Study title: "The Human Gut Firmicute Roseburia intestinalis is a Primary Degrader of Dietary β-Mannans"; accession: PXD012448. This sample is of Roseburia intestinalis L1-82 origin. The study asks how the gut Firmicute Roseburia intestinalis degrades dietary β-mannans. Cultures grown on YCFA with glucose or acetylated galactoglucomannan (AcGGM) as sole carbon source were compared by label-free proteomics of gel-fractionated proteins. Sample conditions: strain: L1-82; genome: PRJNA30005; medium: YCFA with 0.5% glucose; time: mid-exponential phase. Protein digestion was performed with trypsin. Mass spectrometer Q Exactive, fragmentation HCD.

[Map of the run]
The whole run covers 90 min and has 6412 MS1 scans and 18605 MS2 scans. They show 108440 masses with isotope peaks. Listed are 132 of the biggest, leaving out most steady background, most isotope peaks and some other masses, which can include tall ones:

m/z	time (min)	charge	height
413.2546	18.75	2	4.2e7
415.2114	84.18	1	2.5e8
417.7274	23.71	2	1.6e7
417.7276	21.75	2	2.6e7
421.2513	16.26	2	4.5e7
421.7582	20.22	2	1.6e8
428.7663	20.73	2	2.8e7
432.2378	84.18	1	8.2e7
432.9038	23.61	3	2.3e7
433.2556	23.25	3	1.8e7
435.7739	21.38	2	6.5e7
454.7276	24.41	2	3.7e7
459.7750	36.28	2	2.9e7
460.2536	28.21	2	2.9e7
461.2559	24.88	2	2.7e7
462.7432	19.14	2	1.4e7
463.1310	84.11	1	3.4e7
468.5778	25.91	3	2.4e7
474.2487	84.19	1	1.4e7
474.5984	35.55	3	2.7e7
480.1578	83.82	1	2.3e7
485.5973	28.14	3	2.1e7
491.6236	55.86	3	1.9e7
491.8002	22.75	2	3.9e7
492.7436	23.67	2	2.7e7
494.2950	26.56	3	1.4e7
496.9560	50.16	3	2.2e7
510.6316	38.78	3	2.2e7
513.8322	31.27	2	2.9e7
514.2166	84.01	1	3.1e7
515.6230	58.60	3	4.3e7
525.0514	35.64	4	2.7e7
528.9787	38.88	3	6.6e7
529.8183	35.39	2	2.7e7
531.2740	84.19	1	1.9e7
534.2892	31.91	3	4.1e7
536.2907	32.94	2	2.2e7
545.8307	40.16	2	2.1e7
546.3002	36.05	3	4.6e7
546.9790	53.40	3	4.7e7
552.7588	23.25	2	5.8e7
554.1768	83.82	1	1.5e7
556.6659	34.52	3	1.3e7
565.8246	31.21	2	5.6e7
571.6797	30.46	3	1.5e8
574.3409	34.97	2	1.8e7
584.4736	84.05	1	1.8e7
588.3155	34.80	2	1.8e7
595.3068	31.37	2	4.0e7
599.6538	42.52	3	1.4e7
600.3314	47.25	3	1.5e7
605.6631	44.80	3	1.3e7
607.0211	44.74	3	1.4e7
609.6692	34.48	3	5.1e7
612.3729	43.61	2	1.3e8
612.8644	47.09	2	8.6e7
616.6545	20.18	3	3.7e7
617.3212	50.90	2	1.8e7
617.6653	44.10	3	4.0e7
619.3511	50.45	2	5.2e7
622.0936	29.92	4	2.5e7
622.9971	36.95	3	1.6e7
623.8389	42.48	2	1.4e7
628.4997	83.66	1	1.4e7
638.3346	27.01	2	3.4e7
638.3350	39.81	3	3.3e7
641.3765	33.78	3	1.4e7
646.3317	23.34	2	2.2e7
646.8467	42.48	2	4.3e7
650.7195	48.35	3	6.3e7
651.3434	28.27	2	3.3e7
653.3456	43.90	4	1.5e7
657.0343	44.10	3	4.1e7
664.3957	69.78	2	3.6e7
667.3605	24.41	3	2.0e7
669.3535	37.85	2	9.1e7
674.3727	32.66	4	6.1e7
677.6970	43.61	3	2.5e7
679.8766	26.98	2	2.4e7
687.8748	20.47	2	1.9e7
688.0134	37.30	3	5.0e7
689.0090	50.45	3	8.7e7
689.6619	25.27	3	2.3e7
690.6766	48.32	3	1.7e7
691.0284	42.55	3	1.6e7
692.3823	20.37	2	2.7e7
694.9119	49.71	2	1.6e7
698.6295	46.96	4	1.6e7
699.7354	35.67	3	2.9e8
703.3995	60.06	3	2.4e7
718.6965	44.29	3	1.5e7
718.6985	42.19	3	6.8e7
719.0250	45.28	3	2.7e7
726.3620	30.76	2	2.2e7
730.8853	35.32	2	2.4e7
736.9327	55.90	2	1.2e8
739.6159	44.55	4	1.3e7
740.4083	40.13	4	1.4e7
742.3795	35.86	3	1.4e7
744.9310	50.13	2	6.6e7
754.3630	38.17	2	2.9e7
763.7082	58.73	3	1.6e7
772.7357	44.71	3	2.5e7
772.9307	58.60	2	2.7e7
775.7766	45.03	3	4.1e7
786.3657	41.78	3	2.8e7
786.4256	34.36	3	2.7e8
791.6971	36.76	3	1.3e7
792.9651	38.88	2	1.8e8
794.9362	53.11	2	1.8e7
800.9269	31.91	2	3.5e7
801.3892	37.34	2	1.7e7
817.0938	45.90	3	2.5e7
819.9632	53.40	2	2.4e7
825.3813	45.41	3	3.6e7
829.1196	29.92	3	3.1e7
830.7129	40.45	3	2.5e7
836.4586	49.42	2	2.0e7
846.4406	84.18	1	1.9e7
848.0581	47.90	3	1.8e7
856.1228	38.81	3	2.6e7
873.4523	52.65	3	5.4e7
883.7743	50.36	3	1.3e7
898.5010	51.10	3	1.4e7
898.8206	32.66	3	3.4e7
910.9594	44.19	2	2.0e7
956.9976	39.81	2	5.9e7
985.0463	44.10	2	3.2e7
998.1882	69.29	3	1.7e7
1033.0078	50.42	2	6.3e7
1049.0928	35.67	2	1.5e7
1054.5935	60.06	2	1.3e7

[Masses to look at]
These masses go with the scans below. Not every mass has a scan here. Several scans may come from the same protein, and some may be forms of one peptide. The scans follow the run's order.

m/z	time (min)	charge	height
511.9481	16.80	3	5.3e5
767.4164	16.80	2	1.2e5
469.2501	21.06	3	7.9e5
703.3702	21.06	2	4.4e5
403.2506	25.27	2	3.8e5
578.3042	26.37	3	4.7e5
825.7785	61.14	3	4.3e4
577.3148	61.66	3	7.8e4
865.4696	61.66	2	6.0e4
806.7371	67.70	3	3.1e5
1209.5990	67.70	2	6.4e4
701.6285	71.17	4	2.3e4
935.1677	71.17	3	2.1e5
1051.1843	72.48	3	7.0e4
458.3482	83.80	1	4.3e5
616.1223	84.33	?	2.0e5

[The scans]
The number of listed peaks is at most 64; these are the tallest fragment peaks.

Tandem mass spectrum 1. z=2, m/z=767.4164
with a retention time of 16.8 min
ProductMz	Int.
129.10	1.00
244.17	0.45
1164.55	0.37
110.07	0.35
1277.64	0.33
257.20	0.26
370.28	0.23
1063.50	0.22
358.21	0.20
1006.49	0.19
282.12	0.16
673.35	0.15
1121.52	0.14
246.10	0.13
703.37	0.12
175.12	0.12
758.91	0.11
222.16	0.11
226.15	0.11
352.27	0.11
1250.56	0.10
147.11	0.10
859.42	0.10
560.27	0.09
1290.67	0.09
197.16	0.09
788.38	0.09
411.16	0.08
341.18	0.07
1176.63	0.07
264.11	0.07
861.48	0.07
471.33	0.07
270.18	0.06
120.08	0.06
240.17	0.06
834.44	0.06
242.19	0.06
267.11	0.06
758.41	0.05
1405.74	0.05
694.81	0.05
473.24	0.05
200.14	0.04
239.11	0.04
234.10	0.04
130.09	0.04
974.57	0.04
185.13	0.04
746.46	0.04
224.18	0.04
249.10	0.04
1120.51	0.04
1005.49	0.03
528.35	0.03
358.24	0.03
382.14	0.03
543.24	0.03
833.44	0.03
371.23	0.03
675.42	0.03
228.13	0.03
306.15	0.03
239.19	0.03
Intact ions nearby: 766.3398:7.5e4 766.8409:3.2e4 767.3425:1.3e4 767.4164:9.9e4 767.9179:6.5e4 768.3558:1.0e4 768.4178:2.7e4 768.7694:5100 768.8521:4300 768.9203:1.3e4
Peptide call: KKITGFADLSDNPK
Confidence in the match: very strong
Matched peaks:
ion	m/z
y1-H2O	129.10
y2	244.17
y11	1164.55
y12	1277.64
b2	257.20
b3	370.28
y10	1063.50
y3	358.21
y9	1006.49
y6	673.35
y13(2+)	703.37
precursor-NH3(2+)	758.91
y2-H2O	226.15
b3-H2O	352.27
y1	147.11
y8	859.42
y5	560.27
b12	1290.67
y7	788.38
y3-NH3	341.18
b11	1176.63
b8	861.48
b4	471.33
imm(F)	120.08
b2-NH3	240.17
int. KI	242.19
precursor-H2O(2+)	758.41
y13	1405.74
y4	473.24
y1-NH3	130.09
b9	974.57
b7	746.46
b5	528.35
y5-NH3	543.24
b6	675.42
int. TGF	306.15
b2-H2O	239.19

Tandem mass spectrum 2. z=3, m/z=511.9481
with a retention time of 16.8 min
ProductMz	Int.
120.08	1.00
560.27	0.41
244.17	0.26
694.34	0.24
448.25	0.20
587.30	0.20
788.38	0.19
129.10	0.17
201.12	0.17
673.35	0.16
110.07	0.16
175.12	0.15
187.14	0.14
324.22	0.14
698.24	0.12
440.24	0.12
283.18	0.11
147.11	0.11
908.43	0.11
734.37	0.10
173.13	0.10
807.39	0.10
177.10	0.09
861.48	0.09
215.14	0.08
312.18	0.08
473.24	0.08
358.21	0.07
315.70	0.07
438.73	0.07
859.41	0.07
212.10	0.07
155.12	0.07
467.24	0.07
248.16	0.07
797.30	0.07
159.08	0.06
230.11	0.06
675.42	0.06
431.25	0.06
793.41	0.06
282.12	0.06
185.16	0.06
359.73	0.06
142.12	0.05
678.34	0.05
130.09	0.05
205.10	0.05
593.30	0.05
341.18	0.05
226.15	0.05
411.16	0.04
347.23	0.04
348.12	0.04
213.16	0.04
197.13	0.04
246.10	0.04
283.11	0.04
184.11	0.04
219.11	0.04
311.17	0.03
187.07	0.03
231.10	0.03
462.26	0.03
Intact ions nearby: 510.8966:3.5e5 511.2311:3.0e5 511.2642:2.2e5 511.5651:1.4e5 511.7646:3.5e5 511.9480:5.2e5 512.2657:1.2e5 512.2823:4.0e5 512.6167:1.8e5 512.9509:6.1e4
The same neutral mass as scan 1, in a different charge state and at about the same time. The peaks in common include scan 1's y1, y2, y3, y4, y5, y6, y7 and y8.
Peptide call: KKITGFADLSDNPK
Confidence in the match: very strong
Matched peaks:
ion	m/z
imm(F)	120.08
y5	560.27
y2	244.17
y7	788.38
b2(2+)	129.10
int. LS	201.12
y6	673.35
int. IT-CO	187.14
y1	147.11
int. LS-CO	173.13
int. GF-CO	177.10
b8	861.48
int. IT	215.14
y4	473.24
y3	358.21
y8	859.41
int. NP	212.10
int. TG	159.08
b6	675.42
b8(2+)	431.25
y1-NH3	130.09
int. GF	205.10
y3-NH3	341.18
y2-H2O	226.15
int. IT-H2O	197.13
int. NP-CO	184.11
int. FA	219.11
int. AD	187.07

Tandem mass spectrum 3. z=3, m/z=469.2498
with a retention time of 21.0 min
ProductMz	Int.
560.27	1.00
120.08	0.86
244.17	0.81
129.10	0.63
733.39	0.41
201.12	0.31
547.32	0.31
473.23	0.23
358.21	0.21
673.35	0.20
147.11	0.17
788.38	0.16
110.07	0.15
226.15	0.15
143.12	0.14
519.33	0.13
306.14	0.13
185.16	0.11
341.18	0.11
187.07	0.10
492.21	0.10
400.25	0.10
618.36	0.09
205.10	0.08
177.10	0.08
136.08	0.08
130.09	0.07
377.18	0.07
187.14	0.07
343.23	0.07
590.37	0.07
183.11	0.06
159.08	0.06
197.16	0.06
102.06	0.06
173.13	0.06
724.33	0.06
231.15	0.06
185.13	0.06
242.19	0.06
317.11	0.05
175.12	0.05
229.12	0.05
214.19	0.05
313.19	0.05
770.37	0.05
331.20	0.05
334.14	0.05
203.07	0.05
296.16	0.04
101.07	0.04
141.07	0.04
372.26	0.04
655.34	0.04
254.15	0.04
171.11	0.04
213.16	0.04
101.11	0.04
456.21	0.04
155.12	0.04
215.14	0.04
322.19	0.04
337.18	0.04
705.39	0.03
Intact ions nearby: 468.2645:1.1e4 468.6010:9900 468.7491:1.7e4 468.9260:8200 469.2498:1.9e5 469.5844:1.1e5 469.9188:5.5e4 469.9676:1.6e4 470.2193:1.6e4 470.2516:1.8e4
Against scan 1, the neutral mass is about 128.09 Da lighter. The peaks in common include that scan's y1, y2, y3, y4, y5, y6 and y7. Moved by the same mass: scan 1's b3 to 242.19 (b2 here), b4 to 343.23 (b3 here), b5 to 400.25 (b4 here), b6 to 547.32 (b5 here), b7 to 618.36 (b6 here).
Peptide call: KITGFADLSDNPK
Confidence in the match: very strong
Matched peaks:
ion	m/z
y5	560.27
imm(F)	120.08
y2	244.17
y1-H2O	129.10
b7	733.39
int. LS	201.12
b5	547.32
y4	473.23
y3	358.21
y6	673.35
y1	147.11
y7	788.38
y2-H2O	226.15
a5	519.33
int. TGF	306.14
y3-NH3	341.18
int. AD	187.07
b4	400.25
b6	618.36
int. GF	205.10
int. GF-CO	177.10
y1-NH3	130.09
int. TGFA	377.18
int. IT-CO	187.14
b3	343.23
a6	590.37
int. LS-H2O	183.11
int. TG	159.08
int. LS-CO	173.13
b2	242.19
int. SDN	317.11
int. DL	229.12
a2	214.19
y7-H2O	770.37
int. FAD	334.14
int. SD	203.07
int. TG-H2O	141.07
a4	372.26
y6-H2O	655.34
a1	101.11
y4-NH3	456.21
int. IT	215.14
y6(2+)	337.18
a7	705.39

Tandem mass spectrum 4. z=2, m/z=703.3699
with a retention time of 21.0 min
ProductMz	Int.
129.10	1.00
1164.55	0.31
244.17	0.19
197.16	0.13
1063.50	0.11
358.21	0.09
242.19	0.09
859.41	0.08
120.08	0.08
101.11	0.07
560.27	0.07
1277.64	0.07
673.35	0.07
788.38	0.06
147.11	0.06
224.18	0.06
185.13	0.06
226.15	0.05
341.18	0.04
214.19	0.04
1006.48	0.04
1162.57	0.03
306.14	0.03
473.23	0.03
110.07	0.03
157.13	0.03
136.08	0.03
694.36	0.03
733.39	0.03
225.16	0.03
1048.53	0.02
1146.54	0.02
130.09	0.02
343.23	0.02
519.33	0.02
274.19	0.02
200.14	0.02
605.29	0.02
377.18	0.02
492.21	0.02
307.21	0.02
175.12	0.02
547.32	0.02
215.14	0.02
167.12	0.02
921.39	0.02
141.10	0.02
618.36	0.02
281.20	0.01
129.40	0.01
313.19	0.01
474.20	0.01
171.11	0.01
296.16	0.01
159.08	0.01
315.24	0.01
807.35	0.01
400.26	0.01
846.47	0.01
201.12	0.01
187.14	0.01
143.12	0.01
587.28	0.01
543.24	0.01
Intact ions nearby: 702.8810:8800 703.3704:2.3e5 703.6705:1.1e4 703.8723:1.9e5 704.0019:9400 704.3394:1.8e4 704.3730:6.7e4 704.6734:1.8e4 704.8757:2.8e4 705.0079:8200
Same neutral mass as scan 3, in a different charge state and at about the same time. Shared peaks include that scan's b7, y1, y2, y3, y4, y5, y6 and y7.
Peptide call: KITGFADLSDNPK
Confidence in the match: very strong
Matched peaks:
ion	m/z
y1-H2O	129.10
y11	1164.55
y2	244.17
y10	1063.50
y3	358.21
b2	242.19
y8	859.41
imm(F)	120.08
a1	101.11
y5	560.27
y12	1277.64
y6	673.35
y7	788.38
y1	147.11
b2-H2O	224.18
y2-H2O	226.15
y3-NH3	341.18
a2	214.19
y9	1006.48
b11	1162.57
int. TGF	306.14
y4	473.23
precursor-H2O(2+)	694.36
b7	733.39
b2-NH3	225.16
b10	1048.53
y11-H2O	1146.54
y1-NH3	130.09
b3	343.23
a5	519.33
int. TGFA	377.18
b5	547.32
int. IT	215.14
b6	618.36
int. TG	159.08
a3	315.24
b4	400.26
b8	846.47
int. LS	201.12
int. IT-CO	187.14
y5-NH3	543.24

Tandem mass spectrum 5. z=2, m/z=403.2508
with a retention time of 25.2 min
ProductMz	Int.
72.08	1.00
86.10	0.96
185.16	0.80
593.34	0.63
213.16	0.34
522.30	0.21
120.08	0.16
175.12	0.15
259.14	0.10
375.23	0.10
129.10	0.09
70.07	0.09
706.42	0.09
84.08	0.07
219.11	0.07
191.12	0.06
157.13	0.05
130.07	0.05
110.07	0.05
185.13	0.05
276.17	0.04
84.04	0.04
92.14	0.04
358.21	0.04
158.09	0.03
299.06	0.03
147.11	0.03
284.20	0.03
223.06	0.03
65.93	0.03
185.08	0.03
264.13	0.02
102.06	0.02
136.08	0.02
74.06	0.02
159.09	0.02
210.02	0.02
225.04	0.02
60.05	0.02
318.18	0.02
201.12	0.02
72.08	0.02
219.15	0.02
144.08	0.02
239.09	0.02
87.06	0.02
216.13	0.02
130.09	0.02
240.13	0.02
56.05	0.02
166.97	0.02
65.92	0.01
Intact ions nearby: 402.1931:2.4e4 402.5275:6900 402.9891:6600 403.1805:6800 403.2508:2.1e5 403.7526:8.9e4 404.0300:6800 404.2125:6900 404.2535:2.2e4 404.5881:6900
Peptide call: VLAFVTR
Confidence in the match: very strong
Matched peaks:
ion	m/z
imm(V)	72.08
imm(L/I)	86.10
a2	185.16
y5	593.34
b2	213.16
y4	522.30
imm(F)	120.08
y1	175.12
y2-NH3	259.14
y3	375.23
y6	706.42
int. AF	219.11
int. AF-CO	191.12
int. LA-CO	157.13
int. LA	185.13
y2	276.17
y3-NH3	358.21
y1-NH3	158.09
b3	284.20
imm(T)	74.06
int. AFV	318.18
int. VT	201.12

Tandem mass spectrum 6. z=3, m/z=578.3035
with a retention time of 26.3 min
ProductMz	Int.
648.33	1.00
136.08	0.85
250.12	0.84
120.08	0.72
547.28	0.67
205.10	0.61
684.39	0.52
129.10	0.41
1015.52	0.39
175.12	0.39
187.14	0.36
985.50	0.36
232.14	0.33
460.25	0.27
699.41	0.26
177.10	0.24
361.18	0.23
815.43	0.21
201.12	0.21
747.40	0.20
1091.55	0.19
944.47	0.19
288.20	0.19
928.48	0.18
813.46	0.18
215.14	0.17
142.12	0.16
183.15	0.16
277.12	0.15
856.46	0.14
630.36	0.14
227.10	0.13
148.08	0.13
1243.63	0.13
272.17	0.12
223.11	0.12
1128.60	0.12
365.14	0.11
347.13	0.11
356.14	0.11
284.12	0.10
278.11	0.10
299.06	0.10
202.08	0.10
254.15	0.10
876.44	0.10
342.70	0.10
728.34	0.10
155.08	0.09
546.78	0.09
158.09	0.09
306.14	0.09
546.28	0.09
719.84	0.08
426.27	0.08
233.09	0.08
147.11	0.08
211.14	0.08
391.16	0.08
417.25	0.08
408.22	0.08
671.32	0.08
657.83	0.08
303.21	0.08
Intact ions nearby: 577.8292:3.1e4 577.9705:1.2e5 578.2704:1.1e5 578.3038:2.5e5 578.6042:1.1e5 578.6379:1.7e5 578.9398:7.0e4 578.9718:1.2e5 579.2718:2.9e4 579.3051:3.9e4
Peptide call: ITGFADLSDNPK(cam)EIR
Confidence in the match: moderate
Matched peaks:
ion	m/z
imm(F)	120.08
y8	1015.52
y1	175.12
a2	187.14
y5	699.41
y2	288.20
y7	928.48
y6	813.46
b2	215.14
y10	1243.63
y9	1128.60
b3-H2O	254.15
y1-NH3	158.09
int. TGF	306.14
int. GFAD	391.16
y3	417.25
y11(2+)	657.83

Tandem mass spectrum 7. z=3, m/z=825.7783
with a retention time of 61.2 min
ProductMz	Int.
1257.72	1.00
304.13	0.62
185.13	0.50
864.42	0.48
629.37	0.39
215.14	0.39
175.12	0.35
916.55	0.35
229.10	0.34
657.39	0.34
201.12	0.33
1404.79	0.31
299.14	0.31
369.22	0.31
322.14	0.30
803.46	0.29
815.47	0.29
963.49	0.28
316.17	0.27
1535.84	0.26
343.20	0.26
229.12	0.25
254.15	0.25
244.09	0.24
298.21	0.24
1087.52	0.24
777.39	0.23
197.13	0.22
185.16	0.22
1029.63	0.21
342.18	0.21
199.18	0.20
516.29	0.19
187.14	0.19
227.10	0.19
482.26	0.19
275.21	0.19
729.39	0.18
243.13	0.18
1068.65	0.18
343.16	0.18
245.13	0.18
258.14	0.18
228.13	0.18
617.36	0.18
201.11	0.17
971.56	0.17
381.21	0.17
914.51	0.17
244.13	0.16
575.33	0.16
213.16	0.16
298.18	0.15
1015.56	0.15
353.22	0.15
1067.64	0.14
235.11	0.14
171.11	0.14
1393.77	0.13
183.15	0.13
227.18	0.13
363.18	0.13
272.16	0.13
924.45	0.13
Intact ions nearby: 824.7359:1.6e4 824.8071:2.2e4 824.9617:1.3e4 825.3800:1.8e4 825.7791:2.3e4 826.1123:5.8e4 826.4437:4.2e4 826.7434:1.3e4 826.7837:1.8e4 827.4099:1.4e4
Peptide call: ASYYGTIAIMFPMIISVNEVKK
Confidence in the match: strong
Matched peaks:
ion	m/z
y11	1257.72
b3-H2O	304.13
y11(2+)	629.37
y8	916.55
y12	1404.79
b3	322.14
y7	803.46
int. AIM	316.17
y13	1535.84
int. GTIA	343.20
int. GTI-H2O	254.15
int. IAI	298.21
y9	1029.63
int. PMI	342.18
y2	275.21
int. VNE	343.16
y5	617.36
int. GTI	272.16

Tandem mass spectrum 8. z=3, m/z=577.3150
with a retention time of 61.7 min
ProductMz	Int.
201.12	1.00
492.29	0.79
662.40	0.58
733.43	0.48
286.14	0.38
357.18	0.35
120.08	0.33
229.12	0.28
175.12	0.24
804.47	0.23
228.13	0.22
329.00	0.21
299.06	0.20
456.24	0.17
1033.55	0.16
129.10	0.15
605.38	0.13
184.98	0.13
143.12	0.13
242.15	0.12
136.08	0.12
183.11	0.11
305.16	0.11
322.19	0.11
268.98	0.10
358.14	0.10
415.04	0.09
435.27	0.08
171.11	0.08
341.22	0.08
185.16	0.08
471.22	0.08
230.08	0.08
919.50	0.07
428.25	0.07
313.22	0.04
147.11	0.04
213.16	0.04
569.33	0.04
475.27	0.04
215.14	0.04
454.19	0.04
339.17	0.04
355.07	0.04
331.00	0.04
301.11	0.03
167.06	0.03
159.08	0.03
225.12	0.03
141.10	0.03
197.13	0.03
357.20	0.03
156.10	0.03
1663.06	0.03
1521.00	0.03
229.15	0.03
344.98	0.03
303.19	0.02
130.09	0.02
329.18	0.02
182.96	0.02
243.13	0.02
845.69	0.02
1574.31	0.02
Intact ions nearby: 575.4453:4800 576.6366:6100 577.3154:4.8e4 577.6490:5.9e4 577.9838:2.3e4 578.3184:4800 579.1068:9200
Peptide call: DLGAVLQNDAAGIGLFR
Confidence in the match: very strong
Matched peaks:
ion	m/z
a2	201.12
y4	492.29
y6	662.40
y7	733.43
b3	286.14
b4	357.18
imm(F)	120.08
b2	229.12
y1	175.12
y8	804.47
int. GAV	228.13
b5	456.24
y10	1033.55
y5	605.38
int. LG-CO	143.12
int. LQ	242.15
y2-NH3	305.16
y2	322.19
int. QND	358.14
y3	435.27
int. LG	171.11
int. VLQ	341.22
int. VL-CO	185.16
int. LQND	471.22
int. ND	230.08
y9	919.50
a5	428.25
int. VL	213.16
b6	569.33
y4-NH3	475.27
b4-H2O	339.17
int. NDA	301.11
y5(2+)	303.19
a4	329.18

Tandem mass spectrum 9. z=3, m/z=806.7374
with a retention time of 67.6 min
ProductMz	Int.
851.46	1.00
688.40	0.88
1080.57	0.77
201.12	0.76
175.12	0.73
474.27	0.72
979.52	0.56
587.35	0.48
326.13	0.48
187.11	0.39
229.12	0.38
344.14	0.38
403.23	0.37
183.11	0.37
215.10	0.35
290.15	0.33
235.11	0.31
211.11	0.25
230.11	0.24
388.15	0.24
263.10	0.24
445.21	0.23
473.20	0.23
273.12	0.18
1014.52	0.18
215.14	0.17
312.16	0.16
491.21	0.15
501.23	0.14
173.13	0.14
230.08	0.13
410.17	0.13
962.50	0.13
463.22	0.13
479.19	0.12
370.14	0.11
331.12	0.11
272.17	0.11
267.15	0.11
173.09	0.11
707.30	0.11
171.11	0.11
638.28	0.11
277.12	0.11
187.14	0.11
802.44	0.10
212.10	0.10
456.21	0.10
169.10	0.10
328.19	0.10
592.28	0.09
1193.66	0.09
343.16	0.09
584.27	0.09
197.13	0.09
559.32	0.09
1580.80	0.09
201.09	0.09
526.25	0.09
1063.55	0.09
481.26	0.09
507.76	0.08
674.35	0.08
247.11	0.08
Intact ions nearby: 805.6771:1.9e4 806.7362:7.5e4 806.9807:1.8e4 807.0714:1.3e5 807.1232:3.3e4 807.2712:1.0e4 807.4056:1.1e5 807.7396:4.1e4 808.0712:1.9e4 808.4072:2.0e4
Peptide call: EVDFFSIGTNDLTQYTLAIDR
Confidence in the match: very strong
Matched peaks:
ion	m/z
y7	851.46
y6	688.40
y9	1080.57
a2	201.12
y1	175.12
y4	474.27
y8	979.52
y5	587.35
b3-H2O	326.13
int. VD-CO	187.11
b2	229.12
b3	344.14
y3	403.23
int. VD	215.10
y2	290.15
int. FS	235.11
b2-H2O	211.11
int. TQ	230.11
int. GTND	388.15
int. DF	263.10
b4-H2O	473.20
y2-NH3	273.12
int. LT	215.14
b4	491.21
int. ND	230.08
int. DFF	410.17
y8-NH3	962.50
a4	463.22
int. TND	331.12
b6-H2O	707.30
int. IG	171.11
b5	638.28
int. LT-CO	187.14
int. TQ-H2O	212.10
int. NDL	343.16
int. LT-H2O	197.13
y14	1580.80
y9-NH3	1063.55
y8-H2O(2+)	481.26

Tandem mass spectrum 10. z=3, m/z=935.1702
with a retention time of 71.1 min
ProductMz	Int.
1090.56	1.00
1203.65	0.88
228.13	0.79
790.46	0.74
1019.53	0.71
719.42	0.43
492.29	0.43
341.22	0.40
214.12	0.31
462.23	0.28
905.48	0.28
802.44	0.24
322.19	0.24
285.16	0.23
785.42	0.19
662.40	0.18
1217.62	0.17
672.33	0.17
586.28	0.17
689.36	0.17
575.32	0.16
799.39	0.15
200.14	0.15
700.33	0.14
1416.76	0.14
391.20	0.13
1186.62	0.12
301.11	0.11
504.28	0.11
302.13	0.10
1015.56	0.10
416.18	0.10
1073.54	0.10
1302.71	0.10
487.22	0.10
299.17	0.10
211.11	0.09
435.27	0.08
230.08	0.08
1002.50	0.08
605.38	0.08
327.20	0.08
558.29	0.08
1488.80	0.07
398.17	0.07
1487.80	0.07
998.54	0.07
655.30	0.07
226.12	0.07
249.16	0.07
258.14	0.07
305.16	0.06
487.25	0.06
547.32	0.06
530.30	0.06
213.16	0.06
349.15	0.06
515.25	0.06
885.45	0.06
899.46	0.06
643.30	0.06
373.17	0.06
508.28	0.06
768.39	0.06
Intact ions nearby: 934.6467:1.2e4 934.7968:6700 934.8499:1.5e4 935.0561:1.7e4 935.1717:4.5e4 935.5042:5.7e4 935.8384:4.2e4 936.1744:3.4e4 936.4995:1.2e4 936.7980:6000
Peptide call: INLYANIGGVSDVANVLANDAGGIGLFR
Confidence in the match: very strong
Matched peaks:
ion	m/z
y11	1090.56
y12	1203.65
b2	228.13
y8	790.46
y10	1019.53
y7	719.42
y4	492.29
b3	341.22
int. NV	214.12
int. NLYA	462.23
y9	905.48
b7	802.44
y2	322.19
int. NIG	285.16
b7-NH3	785.42
y6	662.40
b12	1217.62
b6-NH3	672.33
b6	689.36
b5	575.32
a2	200.14
y14	1416.76
int. NLY	391.20
y12-NH3	1186.62
int. AND	301.11
b4	504.28
int. VSD	302.13
b10	1015.56
y11-NH3	1073.54
y13	1302.71
int. ANI	299.17
b2-NH3	211.11
y3	435.27
int. ND	230.08
y10-NH3	1002.50
y5	605.38
int. NVL	327.20
b5-NH3	558.29
y15+i	1488.80
y15	1487.80
b10-NH3	998.54
y2-NH3	305.16
b4-NH3	487.25
a5	547.32
int. VL	213.16
int. YAN	349.15
b9-NH3	899.46
int. SDVA	373.17

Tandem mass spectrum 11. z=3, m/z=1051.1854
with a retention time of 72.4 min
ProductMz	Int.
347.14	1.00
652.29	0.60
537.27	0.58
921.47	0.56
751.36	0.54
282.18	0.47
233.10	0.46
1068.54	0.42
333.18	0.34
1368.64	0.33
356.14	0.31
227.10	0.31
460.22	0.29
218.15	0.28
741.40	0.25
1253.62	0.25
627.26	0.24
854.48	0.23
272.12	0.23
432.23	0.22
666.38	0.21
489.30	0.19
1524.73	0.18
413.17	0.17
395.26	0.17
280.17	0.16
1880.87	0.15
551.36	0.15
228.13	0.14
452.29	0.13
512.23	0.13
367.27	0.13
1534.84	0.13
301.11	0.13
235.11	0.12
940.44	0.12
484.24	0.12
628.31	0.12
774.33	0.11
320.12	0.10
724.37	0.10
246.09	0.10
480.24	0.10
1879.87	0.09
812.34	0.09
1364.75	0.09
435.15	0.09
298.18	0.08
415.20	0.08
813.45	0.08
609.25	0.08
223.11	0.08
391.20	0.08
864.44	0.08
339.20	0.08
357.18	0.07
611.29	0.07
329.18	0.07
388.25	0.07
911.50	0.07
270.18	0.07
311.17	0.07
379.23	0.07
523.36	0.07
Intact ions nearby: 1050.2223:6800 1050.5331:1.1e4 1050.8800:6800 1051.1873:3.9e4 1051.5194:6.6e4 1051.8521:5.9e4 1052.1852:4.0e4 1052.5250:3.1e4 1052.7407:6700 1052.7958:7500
Peptide call: TMNIPALIGVDFPEEGVDGQFGIVDGFDAK
Confidence in the match: very strong
Matched peaks:
ion	m/z
b3	347.14
y6	652.29
y5	537.27
y9	921.47
y7	751.36
int. IPA	282.18
b2	233.10
y10	1068.54
y3	333.18
y13	1368.64
int. PEE	356.14
int. PE	227.10
b4	460.22
y2	218.15
b7	741.40
y12	1253.62
int. PEEGVD	627.26
b8	854.48
int. GVD	272.12
a4	432.23
y15	1524.73
int. PEEG	413.17
int. IPAL	395.26
y18+i	1880.87
int. PALIGV	551.36
int. NI	228.13
int. PALIG	452.29
int. PEEGV	512.23
int. DGQ	301.11
y18(2+)	940.44
b6	628.31
int. DGF	320.12
b7-NH3	724.37
int. MN	246.09
y4	480.24
y18	1879.87
int. DGFD	435.15
y8	864.44
b6-NH3	611.29
b9	911.50
int. IGV	270.18

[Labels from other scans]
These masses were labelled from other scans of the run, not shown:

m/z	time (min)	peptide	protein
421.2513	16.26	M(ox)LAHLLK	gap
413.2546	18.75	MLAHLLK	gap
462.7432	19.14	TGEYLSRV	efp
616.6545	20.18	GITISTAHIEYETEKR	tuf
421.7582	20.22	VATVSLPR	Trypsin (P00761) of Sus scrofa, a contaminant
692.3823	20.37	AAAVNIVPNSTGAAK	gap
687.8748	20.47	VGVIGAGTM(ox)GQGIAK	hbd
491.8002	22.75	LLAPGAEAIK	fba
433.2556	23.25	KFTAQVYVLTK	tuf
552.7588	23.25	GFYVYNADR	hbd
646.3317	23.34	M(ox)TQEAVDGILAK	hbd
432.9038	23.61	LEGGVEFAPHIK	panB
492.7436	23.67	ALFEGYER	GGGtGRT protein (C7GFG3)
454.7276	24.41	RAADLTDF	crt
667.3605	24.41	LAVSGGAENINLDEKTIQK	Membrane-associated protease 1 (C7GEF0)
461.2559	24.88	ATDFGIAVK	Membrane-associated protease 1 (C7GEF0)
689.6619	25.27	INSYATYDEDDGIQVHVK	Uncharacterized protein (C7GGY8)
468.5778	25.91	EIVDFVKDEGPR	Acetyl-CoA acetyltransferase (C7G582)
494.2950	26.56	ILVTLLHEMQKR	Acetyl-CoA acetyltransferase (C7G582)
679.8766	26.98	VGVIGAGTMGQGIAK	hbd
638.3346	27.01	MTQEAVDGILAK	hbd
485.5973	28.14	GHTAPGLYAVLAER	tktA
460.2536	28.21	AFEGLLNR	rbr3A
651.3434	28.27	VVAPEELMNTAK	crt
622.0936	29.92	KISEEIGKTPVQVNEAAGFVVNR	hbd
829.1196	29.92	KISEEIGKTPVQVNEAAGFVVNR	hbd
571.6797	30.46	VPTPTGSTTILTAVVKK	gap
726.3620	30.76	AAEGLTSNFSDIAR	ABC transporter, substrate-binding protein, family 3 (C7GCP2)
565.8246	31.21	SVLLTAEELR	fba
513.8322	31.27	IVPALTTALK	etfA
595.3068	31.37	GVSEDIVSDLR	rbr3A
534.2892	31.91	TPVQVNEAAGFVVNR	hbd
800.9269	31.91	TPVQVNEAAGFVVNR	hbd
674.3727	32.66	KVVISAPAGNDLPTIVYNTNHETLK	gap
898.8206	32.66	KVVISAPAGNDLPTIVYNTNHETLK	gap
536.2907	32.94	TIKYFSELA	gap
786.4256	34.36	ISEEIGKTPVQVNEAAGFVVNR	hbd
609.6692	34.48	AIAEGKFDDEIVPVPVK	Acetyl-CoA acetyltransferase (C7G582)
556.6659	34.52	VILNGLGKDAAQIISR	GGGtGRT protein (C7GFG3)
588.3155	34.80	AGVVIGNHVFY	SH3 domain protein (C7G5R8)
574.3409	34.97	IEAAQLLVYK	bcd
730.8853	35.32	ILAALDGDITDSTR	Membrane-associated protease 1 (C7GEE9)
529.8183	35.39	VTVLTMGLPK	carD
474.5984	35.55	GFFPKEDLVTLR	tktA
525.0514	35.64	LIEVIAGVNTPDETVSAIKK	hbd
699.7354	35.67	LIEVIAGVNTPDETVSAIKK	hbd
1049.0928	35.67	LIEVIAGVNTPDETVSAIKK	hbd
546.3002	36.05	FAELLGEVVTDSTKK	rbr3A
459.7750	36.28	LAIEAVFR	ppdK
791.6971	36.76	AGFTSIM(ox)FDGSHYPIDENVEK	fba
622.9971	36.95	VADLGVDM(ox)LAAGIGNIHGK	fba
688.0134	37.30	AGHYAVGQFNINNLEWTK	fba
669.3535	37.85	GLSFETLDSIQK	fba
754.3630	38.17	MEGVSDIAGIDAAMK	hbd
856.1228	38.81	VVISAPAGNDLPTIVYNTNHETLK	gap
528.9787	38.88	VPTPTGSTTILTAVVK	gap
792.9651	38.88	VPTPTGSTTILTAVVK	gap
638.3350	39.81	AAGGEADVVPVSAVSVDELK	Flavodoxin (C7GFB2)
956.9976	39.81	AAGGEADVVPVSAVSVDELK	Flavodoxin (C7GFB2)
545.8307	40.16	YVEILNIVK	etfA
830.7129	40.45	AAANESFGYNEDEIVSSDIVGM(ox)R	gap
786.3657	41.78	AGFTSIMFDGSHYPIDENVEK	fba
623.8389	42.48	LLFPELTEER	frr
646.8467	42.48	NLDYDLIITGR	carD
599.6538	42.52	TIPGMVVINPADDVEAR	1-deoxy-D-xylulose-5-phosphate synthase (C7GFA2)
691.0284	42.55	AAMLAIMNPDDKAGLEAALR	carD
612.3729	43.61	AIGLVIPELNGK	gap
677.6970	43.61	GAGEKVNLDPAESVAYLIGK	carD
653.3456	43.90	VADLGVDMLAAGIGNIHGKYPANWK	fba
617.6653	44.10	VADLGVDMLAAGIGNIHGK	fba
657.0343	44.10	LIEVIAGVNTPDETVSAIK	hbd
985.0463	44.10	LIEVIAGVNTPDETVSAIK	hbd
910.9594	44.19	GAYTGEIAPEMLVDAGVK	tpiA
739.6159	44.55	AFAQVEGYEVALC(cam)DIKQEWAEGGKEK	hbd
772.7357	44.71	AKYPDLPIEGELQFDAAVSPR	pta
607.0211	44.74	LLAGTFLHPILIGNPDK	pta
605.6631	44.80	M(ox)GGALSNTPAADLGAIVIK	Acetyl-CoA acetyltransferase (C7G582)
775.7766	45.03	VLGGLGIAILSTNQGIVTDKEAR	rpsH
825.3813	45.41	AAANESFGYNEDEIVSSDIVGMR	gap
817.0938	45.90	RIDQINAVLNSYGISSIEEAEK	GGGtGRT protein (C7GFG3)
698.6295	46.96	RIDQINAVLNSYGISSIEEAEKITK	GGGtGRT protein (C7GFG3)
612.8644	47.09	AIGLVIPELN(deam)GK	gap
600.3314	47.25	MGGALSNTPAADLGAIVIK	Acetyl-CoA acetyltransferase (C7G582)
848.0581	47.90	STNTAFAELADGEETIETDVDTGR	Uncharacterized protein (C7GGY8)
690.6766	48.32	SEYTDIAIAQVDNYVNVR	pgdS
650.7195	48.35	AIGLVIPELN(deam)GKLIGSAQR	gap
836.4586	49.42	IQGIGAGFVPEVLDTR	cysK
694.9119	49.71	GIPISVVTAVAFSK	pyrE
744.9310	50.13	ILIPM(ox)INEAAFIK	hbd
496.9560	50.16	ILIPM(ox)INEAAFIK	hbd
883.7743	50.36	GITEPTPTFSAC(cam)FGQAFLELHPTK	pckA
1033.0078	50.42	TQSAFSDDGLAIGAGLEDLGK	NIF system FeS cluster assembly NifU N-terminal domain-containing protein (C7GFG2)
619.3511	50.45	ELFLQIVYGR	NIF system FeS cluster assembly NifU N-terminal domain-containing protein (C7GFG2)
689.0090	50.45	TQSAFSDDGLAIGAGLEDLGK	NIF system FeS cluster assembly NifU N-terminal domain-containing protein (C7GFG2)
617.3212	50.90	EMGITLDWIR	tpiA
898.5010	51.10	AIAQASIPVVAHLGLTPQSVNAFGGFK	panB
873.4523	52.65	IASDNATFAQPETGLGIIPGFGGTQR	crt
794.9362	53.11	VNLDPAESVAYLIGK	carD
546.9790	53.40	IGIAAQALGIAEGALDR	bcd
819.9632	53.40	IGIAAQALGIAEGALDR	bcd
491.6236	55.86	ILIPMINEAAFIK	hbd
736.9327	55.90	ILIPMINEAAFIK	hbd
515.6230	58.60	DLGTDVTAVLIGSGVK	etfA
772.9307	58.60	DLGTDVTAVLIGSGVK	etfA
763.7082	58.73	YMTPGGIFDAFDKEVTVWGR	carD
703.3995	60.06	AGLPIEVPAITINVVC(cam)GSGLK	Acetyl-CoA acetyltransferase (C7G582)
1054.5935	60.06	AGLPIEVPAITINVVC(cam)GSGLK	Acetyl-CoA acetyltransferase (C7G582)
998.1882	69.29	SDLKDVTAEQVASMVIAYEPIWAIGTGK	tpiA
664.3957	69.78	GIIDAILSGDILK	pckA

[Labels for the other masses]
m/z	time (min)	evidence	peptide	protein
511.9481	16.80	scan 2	KKITGFADLSDNPK	Repeat protein (C7G8M7)
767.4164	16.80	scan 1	KKITGFADLSDNPK	Repeat protein (C7G8M7)
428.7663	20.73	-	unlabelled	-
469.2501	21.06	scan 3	KITGFADLSDNPK	Repeat protein (C7G8M7)
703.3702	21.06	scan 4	KITGFADLSDNPK	Repeat protein (C7G8M7)
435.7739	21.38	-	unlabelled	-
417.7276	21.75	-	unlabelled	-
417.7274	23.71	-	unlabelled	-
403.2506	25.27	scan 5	VLAFVTR	ptsP
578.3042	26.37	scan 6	ITGFADLSDNPK(cam)EIR (uncertain)	Repeat protein (C7G8M7), if the peptide is right
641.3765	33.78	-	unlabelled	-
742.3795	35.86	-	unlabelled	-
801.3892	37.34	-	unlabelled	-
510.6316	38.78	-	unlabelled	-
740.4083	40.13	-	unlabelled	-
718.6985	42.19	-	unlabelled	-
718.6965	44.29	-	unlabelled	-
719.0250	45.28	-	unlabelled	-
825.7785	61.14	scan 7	ASYYGTIAIMFPMIISVNEVKK	ptsP
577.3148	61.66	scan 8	DLGAVLQNDAAGIGLFR	a variant or close relative of ptsP
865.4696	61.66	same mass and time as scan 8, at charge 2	DLGAVLQNDAAGIGLFR	a variant or close relative of ptsP
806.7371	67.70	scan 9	EVDFFSIGTNDLTQYTLAIDR	ptsP
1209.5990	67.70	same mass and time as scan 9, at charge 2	EVDFFSIGTNDLTQYTLAIDR	ptsP
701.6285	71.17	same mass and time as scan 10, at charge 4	INLYANIGGVSDVANVLANDAGGIGLFR	ptsP
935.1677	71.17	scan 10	INLYANIGGVSDVANVLANDAGGIGLFR	ptsP
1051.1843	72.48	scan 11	TMNIPALIGVDFPEEGVDGQFGIVDGFDAK	ptsP
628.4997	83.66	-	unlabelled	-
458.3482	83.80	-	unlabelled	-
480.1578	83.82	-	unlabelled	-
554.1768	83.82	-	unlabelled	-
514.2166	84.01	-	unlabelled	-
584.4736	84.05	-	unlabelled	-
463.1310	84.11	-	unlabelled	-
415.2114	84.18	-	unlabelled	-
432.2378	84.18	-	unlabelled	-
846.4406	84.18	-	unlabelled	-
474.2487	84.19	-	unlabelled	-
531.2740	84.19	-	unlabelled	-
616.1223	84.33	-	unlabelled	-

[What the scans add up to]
- Scans 1, 2, 3 and 4: 2 peptides of Repeat protein (ROSINTL182_06253, C7G8M7). These scans cover residues 51-64 of its 788 residues. Scan 6 may belong here too.
- Scans 5, 7, 8, 9, 10 and 11: 6 peptides of Phosphoenolpyruvate-protein phosphotransferase (ptsP, C7G5X4) or of its close relatives.